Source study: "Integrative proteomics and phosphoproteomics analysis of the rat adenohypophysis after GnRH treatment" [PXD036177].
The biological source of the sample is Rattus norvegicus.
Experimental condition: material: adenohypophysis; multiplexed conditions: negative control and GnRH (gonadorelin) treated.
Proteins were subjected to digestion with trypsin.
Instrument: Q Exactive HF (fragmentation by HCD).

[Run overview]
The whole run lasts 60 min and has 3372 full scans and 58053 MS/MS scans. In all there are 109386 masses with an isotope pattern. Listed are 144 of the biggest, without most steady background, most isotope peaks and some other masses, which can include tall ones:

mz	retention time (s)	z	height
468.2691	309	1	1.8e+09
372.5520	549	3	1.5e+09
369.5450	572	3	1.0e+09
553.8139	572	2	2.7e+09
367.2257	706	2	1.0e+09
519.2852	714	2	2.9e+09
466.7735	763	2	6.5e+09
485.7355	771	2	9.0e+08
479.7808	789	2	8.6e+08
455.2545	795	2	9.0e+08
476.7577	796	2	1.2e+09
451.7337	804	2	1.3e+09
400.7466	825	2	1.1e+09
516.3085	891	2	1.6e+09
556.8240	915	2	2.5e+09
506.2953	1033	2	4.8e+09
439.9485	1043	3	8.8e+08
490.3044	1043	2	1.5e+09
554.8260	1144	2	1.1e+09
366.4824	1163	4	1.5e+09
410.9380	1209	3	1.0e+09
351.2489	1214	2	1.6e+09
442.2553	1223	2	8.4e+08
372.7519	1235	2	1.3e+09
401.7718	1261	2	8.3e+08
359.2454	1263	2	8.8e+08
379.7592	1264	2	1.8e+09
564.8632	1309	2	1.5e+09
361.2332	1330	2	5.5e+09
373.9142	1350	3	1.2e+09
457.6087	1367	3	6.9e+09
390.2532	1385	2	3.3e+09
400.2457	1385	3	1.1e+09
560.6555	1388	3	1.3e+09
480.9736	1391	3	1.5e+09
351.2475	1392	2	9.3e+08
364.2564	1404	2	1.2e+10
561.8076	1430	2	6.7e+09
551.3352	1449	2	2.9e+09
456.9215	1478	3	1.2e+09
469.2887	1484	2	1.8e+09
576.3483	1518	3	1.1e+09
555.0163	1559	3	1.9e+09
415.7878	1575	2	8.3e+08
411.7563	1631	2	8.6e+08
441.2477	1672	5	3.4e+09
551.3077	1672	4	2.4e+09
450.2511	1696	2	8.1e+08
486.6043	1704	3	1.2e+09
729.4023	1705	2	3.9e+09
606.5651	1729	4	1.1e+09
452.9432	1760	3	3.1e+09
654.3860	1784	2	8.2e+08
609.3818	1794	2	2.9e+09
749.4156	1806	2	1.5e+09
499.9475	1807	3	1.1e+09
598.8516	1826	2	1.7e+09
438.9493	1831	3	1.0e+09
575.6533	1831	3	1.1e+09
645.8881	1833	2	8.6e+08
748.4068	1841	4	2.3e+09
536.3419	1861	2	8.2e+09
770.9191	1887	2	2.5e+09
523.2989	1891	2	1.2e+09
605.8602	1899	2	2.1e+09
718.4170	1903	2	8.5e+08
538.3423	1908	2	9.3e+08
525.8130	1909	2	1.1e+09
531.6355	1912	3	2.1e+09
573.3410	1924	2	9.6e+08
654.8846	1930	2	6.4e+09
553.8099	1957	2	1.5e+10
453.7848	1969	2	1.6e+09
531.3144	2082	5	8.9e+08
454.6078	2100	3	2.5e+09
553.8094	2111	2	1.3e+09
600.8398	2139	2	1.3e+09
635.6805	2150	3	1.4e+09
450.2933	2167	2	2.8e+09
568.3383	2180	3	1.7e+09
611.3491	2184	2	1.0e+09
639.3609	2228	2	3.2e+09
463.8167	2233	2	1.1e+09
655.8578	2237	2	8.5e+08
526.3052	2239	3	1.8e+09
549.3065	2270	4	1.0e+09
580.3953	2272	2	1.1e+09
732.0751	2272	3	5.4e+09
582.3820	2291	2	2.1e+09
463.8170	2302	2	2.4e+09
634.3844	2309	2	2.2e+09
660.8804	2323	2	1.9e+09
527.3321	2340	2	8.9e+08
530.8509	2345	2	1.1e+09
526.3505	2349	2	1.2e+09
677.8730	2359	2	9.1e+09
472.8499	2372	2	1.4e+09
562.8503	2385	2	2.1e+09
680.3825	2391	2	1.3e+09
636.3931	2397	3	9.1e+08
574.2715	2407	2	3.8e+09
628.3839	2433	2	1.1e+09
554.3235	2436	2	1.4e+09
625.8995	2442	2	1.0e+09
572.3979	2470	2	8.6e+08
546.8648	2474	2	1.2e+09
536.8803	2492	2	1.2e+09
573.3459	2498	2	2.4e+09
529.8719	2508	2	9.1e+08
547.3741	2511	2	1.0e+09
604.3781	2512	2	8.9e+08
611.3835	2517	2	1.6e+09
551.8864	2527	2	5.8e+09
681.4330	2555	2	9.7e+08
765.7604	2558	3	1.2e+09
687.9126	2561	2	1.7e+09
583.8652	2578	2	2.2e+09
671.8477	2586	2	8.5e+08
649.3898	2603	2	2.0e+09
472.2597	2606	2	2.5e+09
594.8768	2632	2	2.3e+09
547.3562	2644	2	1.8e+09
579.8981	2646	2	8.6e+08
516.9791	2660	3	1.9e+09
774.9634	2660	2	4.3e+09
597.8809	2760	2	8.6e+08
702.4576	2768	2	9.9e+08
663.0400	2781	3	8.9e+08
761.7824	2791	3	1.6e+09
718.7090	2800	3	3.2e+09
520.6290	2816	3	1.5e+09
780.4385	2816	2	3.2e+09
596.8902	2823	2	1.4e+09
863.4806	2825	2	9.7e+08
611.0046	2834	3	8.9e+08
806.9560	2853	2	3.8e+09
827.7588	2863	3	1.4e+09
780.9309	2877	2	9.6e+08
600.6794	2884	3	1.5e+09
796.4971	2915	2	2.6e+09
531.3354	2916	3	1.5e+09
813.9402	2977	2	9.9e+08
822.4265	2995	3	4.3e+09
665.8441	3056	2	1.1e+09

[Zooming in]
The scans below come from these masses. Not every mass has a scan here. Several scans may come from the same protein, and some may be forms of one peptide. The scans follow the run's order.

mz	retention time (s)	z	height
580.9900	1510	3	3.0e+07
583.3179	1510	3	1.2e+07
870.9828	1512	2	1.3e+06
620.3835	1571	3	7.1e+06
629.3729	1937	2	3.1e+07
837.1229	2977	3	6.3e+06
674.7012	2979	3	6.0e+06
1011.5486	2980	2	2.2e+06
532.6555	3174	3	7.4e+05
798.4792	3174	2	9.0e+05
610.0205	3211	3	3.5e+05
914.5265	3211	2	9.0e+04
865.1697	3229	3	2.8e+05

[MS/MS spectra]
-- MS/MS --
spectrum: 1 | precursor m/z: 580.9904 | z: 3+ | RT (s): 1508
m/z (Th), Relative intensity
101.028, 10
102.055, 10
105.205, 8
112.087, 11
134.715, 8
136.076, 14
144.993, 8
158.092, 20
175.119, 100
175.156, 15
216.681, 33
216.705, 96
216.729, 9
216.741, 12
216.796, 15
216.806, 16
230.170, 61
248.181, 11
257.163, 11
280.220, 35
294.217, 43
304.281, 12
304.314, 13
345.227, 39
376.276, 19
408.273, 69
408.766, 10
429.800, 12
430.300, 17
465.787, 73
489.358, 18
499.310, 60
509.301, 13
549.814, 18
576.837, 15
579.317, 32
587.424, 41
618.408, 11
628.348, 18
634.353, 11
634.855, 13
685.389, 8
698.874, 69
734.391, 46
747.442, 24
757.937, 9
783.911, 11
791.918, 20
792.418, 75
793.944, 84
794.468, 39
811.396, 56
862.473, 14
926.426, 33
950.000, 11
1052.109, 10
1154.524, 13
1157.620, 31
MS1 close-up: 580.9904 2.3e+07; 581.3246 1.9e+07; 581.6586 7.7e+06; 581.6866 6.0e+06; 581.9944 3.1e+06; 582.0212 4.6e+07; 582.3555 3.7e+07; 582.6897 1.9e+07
Ion assignments: 175.119 [y1], 345.227 [y3], 811.396 [y7], 926.426 [y8], 1154.524 [y10], 587.424 [b1], 294.217 [b1++], 408.273 [b3++], 465.787 [b4++], 509.301 [b5++], 634.353 [b7++], 698.874 [b8++], 734.391 [b9++], 783.911 [b10++], 158.092 [y1-NH3], 257.163 [y2-NH3], 102.055 [immonium E], 112.087 [immonium R-NH3], 136.076 [immonium Y], 230.170 [tag ion], 634.855 [b7++ M+1]
Interpretation: (+229.16)-K(+229.16)LDDSYSEAVR
Probability: 99%
Protein: Kinectin 1 (Ktn1, A0A8I6A4W2)

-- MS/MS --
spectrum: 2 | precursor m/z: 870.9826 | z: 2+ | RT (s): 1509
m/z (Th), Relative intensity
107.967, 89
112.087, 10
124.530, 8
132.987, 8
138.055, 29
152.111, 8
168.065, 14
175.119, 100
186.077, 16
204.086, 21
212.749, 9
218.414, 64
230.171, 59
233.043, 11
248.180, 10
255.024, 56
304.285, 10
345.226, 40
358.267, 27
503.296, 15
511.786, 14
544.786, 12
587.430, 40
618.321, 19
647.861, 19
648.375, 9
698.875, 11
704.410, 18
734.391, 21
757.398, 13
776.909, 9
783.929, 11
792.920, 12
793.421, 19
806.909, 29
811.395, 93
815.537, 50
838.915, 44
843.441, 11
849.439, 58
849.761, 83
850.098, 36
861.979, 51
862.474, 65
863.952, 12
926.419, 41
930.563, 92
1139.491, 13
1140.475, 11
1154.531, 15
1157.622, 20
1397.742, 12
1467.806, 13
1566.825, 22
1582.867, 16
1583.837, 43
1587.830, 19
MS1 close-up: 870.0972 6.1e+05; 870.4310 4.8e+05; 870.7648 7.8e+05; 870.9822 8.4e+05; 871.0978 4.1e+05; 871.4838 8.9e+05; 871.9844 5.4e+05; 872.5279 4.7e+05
The same neutral mass as scan 1, in a different charge state and at about the same time. Recurring here: scan 1's b8++, b9++, b10++, y1, y3, y7, y8 and y10.
Ion assignments: 175.119 [y1], 345.226 [y3], 811.395 [y7], 926.419 [y8], 1154.531 [y10], 587.430 [b1], 815.537 [b3], 930.563 [b4], 698.875 [b8++], 734.391 [b9++], 1566.825 [b10], 783.929 [b10++], 861.979 [parent-H2O++], 862.474 [parent-NH3++], 112.087 [immonium R-NH3], 230.171 [tag ion]
Interpretation: (+229.16)-K(+229.16)LDDSYSEAVR
Probability: 98%
Protein: Kinectin 1 (Ktn1, A0A8I6A4W2)

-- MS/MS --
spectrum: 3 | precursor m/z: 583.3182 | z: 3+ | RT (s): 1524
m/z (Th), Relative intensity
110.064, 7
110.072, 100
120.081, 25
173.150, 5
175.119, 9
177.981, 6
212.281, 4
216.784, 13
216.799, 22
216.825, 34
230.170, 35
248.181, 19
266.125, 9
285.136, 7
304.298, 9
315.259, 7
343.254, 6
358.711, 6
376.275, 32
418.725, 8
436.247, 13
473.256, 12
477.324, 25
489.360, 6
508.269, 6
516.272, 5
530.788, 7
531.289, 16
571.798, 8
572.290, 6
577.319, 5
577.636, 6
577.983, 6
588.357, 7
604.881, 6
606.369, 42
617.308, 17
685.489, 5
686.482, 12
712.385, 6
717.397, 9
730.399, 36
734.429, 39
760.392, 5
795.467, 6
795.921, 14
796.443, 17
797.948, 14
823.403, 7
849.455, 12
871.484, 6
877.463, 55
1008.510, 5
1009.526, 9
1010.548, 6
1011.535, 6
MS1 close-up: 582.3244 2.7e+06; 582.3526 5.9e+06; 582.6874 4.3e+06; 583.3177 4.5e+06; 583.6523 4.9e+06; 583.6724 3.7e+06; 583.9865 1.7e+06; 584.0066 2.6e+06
Ion assignments: 376.275 [y1], 477.324 [y2], 606.369 [y3], 734.429 [y4], 871.484 [y5], 436.247 [y5++], 473.256 [b2], 617.308 [b4], 730.399 [b5], 877.463 [b6], 571.798 [b8++], 588.357 [y3-H2O], 717.397 [y4-NH3], 358.711 [y4-H2O++], 712.385 [b5-H2O], 577.319 [parent-H2O+++], 577.636 [parent-NH3+++], 266.125 [internal-HQ], 285.136 [internal-FH], 110.072 [immonium H], 120.081 [immonium F], 230.170 [tag ion]
Interpretation: (+229.16)-QDGSLFHQETK(+229.16)
Probability: 99%
Protein: Kinectin 1 (Ktn1, A0A8I6A4W2)

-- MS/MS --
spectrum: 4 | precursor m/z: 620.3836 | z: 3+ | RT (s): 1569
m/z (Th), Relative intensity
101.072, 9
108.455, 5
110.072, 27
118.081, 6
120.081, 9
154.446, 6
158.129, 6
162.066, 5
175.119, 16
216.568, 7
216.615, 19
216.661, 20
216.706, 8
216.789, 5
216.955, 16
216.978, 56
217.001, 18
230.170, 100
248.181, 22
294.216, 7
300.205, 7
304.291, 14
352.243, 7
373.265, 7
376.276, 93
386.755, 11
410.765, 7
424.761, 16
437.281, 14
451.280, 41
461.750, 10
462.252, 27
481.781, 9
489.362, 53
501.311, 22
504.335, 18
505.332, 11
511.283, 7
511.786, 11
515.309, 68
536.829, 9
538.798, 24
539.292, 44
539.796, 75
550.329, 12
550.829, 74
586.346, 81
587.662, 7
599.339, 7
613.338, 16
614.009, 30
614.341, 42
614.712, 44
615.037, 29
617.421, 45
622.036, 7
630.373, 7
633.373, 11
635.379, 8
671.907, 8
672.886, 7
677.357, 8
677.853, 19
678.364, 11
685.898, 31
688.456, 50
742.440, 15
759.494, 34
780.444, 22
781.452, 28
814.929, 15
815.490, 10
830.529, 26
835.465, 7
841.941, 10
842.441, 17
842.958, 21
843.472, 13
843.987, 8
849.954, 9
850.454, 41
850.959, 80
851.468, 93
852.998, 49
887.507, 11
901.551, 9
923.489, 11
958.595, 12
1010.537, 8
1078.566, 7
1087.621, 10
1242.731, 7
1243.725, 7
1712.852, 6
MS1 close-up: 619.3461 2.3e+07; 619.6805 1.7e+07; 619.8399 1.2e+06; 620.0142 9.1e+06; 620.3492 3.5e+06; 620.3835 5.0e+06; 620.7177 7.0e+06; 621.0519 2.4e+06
Ion assignments: 376.276 [y1], 489.362 [y2], 617.421 [y3], 688.456 [y4], 759.494 [y5], 830.529 [y6], 958.595 [y7], 1087.621 [y8], 294.216 [b1++], 386.755 [b3++], 901.551 [b4], 451.280 [b4++], 515.309 [b5++], 550.829 [b6++], 586.346 [b7++], 1242.731 [b8], 685.898 [b9++], 742.440 [b10++], 614.712 [parent-NH3+++], 101.072 [immonium Q], 230.170 [tag ion], 1243.725 [b8 M+1]
Interpretation: (+229.16)-K(+229.16)NAEQAAAQLK(+229.16)
Probability: 99%
Protein: Kinectin 1 (Ktn1, A0A8I6A4W2)

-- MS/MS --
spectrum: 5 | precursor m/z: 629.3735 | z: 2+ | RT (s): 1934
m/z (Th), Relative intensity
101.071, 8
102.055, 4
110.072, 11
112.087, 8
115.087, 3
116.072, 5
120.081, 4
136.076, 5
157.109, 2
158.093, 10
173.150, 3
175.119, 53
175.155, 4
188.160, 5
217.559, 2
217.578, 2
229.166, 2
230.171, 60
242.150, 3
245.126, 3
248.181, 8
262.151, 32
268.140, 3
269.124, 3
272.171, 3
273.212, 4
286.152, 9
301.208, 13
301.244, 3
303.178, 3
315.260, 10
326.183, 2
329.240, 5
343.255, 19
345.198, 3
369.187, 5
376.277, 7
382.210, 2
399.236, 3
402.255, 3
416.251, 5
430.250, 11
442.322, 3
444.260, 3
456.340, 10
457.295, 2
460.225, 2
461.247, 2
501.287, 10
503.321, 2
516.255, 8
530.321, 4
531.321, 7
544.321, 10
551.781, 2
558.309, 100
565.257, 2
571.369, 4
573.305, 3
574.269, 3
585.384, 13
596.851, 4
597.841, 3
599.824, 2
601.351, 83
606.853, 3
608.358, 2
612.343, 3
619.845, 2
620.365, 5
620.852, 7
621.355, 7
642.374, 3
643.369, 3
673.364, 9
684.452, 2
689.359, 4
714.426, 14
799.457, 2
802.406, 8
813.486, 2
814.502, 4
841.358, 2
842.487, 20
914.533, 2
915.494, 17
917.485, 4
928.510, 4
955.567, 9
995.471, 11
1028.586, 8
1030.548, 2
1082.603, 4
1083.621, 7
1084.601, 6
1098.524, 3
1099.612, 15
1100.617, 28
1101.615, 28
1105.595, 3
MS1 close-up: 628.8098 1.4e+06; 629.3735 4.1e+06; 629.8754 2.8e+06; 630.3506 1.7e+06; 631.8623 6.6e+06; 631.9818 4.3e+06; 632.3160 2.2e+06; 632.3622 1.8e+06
Ion assignments: 175.119 [y1], 303.178 [y2], 544.321 [y4], 673.364 [y5], 802.406 [y6], 915.494 [y7], 343.255 [b1], 456.340 [b2], 585.384 [b3], 714.426 [b4], 842.487 [b5], 955.567 [b6], 1083.621 [b7], 157.109 [y1-H2O], 158.093 [y1-NH3], 286.152 [y2-NH3], 399.236 [y3-NH3], 315.260 [a1], 620.365 [parent-H2O++], 101.071 [immonium Q], 102.055 [immonium E], 112.087 [immonium R-NH3], 230.171 [tag ion]
Interpretation: (+229.16)-LLEEQLQR
Probability: 99%
Protein: Kinectin 1 (Ktn1, A0A8I6A4W2)

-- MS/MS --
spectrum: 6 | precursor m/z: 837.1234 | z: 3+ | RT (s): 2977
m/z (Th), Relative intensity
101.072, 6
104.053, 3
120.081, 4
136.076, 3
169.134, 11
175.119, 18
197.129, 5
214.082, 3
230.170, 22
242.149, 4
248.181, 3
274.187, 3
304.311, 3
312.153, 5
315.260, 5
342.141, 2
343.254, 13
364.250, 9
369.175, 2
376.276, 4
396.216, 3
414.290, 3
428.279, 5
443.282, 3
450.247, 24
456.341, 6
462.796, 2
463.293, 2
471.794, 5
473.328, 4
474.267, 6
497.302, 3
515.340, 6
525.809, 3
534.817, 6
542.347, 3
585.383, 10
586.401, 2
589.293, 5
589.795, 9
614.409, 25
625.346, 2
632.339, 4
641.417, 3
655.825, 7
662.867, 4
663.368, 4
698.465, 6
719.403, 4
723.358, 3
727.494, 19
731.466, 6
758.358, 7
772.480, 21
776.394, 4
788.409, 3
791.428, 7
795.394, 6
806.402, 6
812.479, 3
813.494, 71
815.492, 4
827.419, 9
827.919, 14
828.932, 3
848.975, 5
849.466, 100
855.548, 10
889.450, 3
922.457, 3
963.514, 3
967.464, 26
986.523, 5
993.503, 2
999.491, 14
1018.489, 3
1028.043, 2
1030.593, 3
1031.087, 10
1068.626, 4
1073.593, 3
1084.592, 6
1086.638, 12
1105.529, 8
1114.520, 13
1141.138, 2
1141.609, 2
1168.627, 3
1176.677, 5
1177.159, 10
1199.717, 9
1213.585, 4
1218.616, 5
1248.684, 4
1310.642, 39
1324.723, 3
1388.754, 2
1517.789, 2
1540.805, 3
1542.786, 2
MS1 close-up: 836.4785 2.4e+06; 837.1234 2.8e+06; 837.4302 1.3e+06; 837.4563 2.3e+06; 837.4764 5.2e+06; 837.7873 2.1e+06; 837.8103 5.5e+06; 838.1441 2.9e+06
Ion assignments: 175.119 [y1], 274.187 [y2], 632.339 [y5], 795.394 [y6], 999.491 [y8], 1114.520 [y9], 1213.585 [y10], 1310.642 [y11], 655.825 [y11++], 827.919 [y15++], 414.290 [b2], 515.340 [b3], 614.409 [b4], 727.494 [b5], 855.548 [b6], 1086.638 [b9], 1199.717 [b10], 1068.626 [b9-H2O], 312.153 [internal-PVD], 369.175 [internal-PVDG], 101.072 [immonium Q], 120.081 [immonium F], 136.076 [immonium Y], 230.170 [tag ion]
Interpretation: (+229.16)-AITVLQSSGLPVDGFYTQEVR
Probability: 95%
Protein: Nucleoside-triphosphatase, cancer-related (Ntpcr, A0A8I6GIM3)

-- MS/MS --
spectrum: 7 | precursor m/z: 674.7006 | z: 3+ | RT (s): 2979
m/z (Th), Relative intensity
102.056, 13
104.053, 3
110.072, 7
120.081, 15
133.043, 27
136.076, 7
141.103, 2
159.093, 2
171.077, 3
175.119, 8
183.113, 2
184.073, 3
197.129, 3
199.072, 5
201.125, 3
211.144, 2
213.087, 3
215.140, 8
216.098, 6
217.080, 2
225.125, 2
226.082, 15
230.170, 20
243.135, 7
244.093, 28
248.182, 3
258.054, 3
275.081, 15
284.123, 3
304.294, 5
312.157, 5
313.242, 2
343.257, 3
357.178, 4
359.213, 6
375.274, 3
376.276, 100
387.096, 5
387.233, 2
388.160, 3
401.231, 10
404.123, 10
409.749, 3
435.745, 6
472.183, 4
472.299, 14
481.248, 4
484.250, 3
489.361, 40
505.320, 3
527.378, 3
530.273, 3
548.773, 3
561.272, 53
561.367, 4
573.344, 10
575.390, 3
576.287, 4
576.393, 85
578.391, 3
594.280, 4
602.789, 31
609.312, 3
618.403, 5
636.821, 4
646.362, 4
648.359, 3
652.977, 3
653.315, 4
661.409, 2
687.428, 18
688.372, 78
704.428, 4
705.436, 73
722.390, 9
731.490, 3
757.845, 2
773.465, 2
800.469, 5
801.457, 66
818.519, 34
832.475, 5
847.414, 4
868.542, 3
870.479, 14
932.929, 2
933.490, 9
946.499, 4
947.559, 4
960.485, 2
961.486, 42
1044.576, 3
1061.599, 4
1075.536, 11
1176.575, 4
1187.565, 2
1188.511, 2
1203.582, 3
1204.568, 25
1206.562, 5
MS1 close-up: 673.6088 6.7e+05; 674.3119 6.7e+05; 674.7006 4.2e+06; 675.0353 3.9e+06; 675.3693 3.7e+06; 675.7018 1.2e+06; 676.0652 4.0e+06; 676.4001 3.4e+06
Ion assignments: 376.276 [y1], 489.361 [y2], 576.393 [y3], 705.436 [y4], 818.519 [y5], 947.559 [y6], 1061.599 [y7], 359.213 [b1], 472.299 [b2], 573.344 [b3], 688.372 [b4], 801.457 [b5], 961.486 [b6], 1075.536 [b7], 1204.568 [b8], 687.428 [y4-H2O], 1044.576 [y7-NH3], 773.465 [a5], 933.490 [a6], 1176.575 [a8], 183.113 [internal-SL-H2O], 197.129 [internal-IT-H2O], 199.072 [internal-TD-H2O], 201.125 [internal-SL], 215.140 [internal-IT], 216.098 [internal-NE-CO], 217.080 [internal-TD], 225.125 [internal-EL-H2O], 226.082 [internal-NE-H2O], 243.135 [internal-EL], 244.093 [internal-NE], 275.081 [internal-C(+57.02)N], 357.178 [internal-NEL], 404.123 [internal-C(+57.02)NE], 102.056 [immonium E], 133.043 [immonium C(cam)], 230.170 [tag ion]
Interpretation: (+229.16)-EITDLC(+57.02)NELESLK(+229.16)
Probability: 99%
Protein: Kinectin 1 (Ktn1, A0A8I6A4W2)

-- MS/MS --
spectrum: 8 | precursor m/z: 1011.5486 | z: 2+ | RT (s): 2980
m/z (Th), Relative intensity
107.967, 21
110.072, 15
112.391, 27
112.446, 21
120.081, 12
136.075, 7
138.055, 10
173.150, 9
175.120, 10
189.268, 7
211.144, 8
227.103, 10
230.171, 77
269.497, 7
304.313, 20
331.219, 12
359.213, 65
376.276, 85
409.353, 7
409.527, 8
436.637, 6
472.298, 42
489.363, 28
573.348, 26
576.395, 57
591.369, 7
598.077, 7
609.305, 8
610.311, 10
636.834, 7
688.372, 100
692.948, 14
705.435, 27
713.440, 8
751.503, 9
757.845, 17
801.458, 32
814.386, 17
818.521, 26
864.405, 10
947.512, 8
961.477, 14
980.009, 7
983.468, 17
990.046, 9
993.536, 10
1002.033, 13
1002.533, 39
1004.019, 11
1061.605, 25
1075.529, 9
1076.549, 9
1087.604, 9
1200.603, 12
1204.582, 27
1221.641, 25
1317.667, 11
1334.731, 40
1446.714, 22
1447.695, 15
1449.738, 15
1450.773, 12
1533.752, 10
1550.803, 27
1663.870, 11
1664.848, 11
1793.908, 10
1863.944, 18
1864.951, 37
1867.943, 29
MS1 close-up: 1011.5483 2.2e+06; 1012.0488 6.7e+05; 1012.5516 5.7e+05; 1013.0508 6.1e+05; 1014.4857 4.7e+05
Same neutral mass as scan 7, in a different charge state and at about the same time. Recurring here: scan 7's b7, b8, y1, y2, y3, y4, y5 and y7.
Ion assignments: 376.276 [y1], 489.363 [y2], 576.395 [y3], 705.435 [y4], 818.521 [y5], 1061.605 [y7], 1221.641 [y8], 1334.731 [y9], 1449.738 [y10], 1550.803 [y11], 1663.870 [y12], 359.213 [b1], 472.298 [b2], 573.348 [b3], 688.372 [b4], 801.458 [b5], 961.477 [b6], 1075.529 [b7], 1204.582 [b8], 1317.667 [b9], 1446.714 [b10], 1533.752 [b11], 331.219 [a1], 1002.533 [parent-H2O++], 230.171 [tag ion]
Interpretation: (+229.16)-EITDLC(+57.02)NELESLK(+229.16)
Probability: 99%
Protein: Kinectin 1 (Ktn1, A0A8I6A4W2)

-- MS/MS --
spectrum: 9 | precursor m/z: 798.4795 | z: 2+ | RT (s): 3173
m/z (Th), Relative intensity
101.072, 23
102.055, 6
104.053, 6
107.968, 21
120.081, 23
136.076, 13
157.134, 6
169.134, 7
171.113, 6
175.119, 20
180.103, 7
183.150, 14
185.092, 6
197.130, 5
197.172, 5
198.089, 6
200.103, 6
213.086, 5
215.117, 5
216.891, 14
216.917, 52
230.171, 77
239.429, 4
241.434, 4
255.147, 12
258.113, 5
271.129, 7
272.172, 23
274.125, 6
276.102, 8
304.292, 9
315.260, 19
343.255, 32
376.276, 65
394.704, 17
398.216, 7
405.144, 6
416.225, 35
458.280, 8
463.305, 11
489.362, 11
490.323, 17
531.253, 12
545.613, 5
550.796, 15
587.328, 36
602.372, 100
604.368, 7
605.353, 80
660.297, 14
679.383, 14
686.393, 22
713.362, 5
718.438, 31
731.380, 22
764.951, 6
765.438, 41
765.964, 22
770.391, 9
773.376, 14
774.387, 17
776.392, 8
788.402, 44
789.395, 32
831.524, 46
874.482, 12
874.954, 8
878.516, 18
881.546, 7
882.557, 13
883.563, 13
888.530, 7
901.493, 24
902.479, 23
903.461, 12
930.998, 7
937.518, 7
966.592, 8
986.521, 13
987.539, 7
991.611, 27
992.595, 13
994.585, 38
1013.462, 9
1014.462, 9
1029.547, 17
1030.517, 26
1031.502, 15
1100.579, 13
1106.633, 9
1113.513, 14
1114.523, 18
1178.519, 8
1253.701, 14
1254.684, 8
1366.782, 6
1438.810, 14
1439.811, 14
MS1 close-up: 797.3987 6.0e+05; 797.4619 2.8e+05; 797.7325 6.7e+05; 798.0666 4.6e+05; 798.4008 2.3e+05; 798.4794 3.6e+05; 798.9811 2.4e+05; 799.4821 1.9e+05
Ion assignments: 376.276 [y1], 602.372 [y3], 765.438 [y4], 878.516 [y5], 991.611 [y6], 1106.633 [y7], 1253.701 [y8], 343.255 [b1], 490.323 [b2], 605.353 [b3], 718.438 [b4], 831.524 [b5], 994.585 [b6], 315.260 [a1], 966.592 [a6], 102.055 [immonium E], 120.081 [immonium F], 136.076 [immonium Y], 230.171 [tag ion]
Interpretation: (+229.16)-LFDLLYPEK(+229.16)
Probability: 99%
Protein: Mediator of RNA polymerase II transcription subunit 23 (Med23, Q5EB59)

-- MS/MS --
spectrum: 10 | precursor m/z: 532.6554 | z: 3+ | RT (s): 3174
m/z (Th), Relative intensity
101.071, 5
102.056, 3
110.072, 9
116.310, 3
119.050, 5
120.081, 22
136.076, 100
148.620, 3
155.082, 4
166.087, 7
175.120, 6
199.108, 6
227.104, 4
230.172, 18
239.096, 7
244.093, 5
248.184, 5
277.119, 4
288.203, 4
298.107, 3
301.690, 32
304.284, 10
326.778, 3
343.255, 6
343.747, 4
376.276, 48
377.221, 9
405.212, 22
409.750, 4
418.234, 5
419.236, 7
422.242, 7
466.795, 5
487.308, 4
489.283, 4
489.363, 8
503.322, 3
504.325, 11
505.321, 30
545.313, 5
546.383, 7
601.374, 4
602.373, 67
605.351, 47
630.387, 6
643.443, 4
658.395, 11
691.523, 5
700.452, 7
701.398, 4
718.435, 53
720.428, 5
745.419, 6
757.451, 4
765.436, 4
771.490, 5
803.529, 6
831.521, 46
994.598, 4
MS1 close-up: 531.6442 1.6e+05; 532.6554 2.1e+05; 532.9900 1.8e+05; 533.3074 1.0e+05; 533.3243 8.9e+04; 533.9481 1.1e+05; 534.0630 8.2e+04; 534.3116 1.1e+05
Same neutral mass as scan 9, at another charge and at about the same time. Recurring here: that scan's b1, b3, b4, b5, y1, y3 and y4.
Ion assignments: 376.276 [y1], 505.321 [y2], 602.373 [y3], 301.690 [y3++], 765.436 [y4], 343.255 [b1], 605.351 [b3], 718.435 [b4], 831.521 [b5], 487.308 [y2-H2O], 803.529 [a5], 199.108 [internal-PE-CO], 227.104 [internal-PE], 102.056 [immonium E], 120.081 [immonium F], 136.076 [immonium Y], 230.172 [tag ion]
Interpretation: (+229.16)-LFDLLYPEK(+229.16)
Probability: 99%
Protein: Mediator of RNA polymerase II transcription subunit 23 (Med23, Q5EB59)

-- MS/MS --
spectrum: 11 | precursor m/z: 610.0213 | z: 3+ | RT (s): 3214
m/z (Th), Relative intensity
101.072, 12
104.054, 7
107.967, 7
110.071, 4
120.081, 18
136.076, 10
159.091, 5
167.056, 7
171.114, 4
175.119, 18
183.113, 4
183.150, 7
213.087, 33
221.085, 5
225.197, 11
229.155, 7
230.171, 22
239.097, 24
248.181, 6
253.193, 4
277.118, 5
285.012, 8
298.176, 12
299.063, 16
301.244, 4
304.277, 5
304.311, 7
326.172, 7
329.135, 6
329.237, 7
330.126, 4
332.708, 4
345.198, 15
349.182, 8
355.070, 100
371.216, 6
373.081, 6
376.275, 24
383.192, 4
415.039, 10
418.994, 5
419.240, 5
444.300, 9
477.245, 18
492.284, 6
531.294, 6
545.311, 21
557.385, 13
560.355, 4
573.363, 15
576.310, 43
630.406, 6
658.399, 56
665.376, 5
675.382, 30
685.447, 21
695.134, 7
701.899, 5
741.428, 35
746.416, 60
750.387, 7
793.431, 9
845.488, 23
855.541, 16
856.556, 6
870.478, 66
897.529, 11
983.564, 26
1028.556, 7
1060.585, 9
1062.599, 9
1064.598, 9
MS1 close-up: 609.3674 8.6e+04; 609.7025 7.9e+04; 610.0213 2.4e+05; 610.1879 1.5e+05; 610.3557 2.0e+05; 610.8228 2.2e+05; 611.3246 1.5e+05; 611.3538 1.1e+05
Ion assignments: 175.119 [y1], 349.182 [y3], 477.245 [y4], 576.310 [y5], 675.382 [y6], 746.416 [y7], 845.488 [y8], 345.198 [b1], 545.311 [b3], 658.399 [b4], 870.478 [b6], 983.564 [b7], 630.406 [a4], 326.172 [internal-LPD], 101.072 [immonium Q], 230.171 [tag ion]
Interpretation: (+229.16)-N(+0.98)SLLPDIVAVVQSSR
Probability: 99%
Protein: Nucleoside-triphosphatase, cancer-related (Ntpcr, A0A8I6GIM3)

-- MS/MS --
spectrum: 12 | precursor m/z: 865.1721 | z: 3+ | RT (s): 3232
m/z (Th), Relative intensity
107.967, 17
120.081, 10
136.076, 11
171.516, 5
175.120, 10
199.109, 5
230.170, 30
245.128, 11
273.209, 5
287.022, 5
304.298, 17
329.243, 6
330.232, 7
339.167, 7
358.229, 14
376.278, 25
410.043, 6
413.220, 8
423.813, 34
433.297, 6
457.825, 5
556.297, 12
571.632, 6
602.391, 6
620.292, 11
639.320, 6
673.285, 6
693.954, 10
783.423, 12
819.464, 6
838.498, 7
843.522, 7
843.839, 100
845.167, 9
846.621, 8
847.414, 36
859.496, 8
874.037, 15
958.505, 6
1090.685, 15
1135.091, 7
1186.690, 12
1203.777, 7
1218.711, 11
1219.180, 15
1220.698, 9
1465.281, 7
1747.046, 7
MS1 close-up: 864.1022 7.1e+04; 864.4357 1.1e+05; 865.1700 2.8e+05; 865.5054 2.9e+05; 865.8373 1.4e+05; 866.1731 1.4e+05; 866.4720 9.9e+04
Ion assignments: 376.278 [y1], 846.621 [y3], 423.813 [y3++], 1090.685 [y5], 1203.777 [y6], 602.391 [y6++], 1747.046 [y11], 874.037 [y11++], 358.229 [b1], 620.292 [b3], 847.414 [b5], 556.297 [b3-CH4SO], 783.423 [b5-CH4SO], 330.232 [a1], 843.839 [parent-CH4SO+++], 859.496 [parent-NH3+++], 120.081 [immonium F], 230.170 [tag ion]
Interpretation: (+229.16)-QM(+15.99)DQVPFVSLIEDLK(+229.16)K(+229.16)
Probability: 90%
Protein: Kinectin 1 (Ktn1, A0A8I6A4W2)

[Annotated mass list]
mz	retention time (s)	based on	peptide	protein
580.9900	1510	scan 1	(+229.16)-K(+229.16)LDDSYSEAVR	Ktn1
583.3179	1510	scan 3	(+229.16)-QDGSLFHQETK(+229.16)	Ktn1
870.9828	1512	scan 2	(+229.16)-K(+229.16)LDDSYSEAVR	Ktn1
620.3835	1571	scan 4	(+229.16)-K(+229.16)NAEQAAAQLK(+229.16)	Ktn1
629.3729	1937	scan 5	(+229.16)-LLEEQLQR	Ktn1
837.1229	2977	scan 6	(+229.16)-AITVLQSSGLPVDGFYTQEVR	Ntpcr
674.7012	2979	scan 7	(+229.16)-EITDLC(+57.02)NELESLK(+229.16)	Ktn1
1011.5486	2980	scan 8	(+229.16)-EITDLC(+57.02)NELESLK(+229.16)	Ktn1
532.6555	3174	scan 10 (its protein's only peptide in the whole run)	(+229.16)-LFDLLYPEK(+229.16)	Med23 (rests on one peptide)
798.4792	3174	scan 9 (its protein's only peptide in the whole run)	(+229.16)-LFDLLYPEK(+229.16)	Med23 (rests on one peptide)
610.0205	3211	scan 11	(+229.16)-N(+0.98)SLLPDIVAVVQSSR	Ntpcr
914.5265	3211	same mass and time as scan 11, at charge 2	(+229.16)-N(+0.98)SLLPDIVAVVQSSR	Ntpcr
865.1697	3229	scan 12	(+229.16)-QM(+15.99)DQVPFVSLIEDLK(+229.16)K(+229.16)	Ktn1

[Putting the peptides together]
- Scans 1, 2, 3, 4, 5, 7, 8 and 12: 6 peptides of Kinectin 1 (Ktn1, A0A8I6A4W2). These scans cover residues 191-201, 479-489, 686-693, 788-803, 981-993 and 1214-1224 of its 1325 residues.
- Scans 6 and 11: 2 peptides of Nucleoside-triphosphatase, cancer-related (Ntpcr, A0A8I6GIM3). These scans cover residues 83-103 and 236-250 of its 251 residues.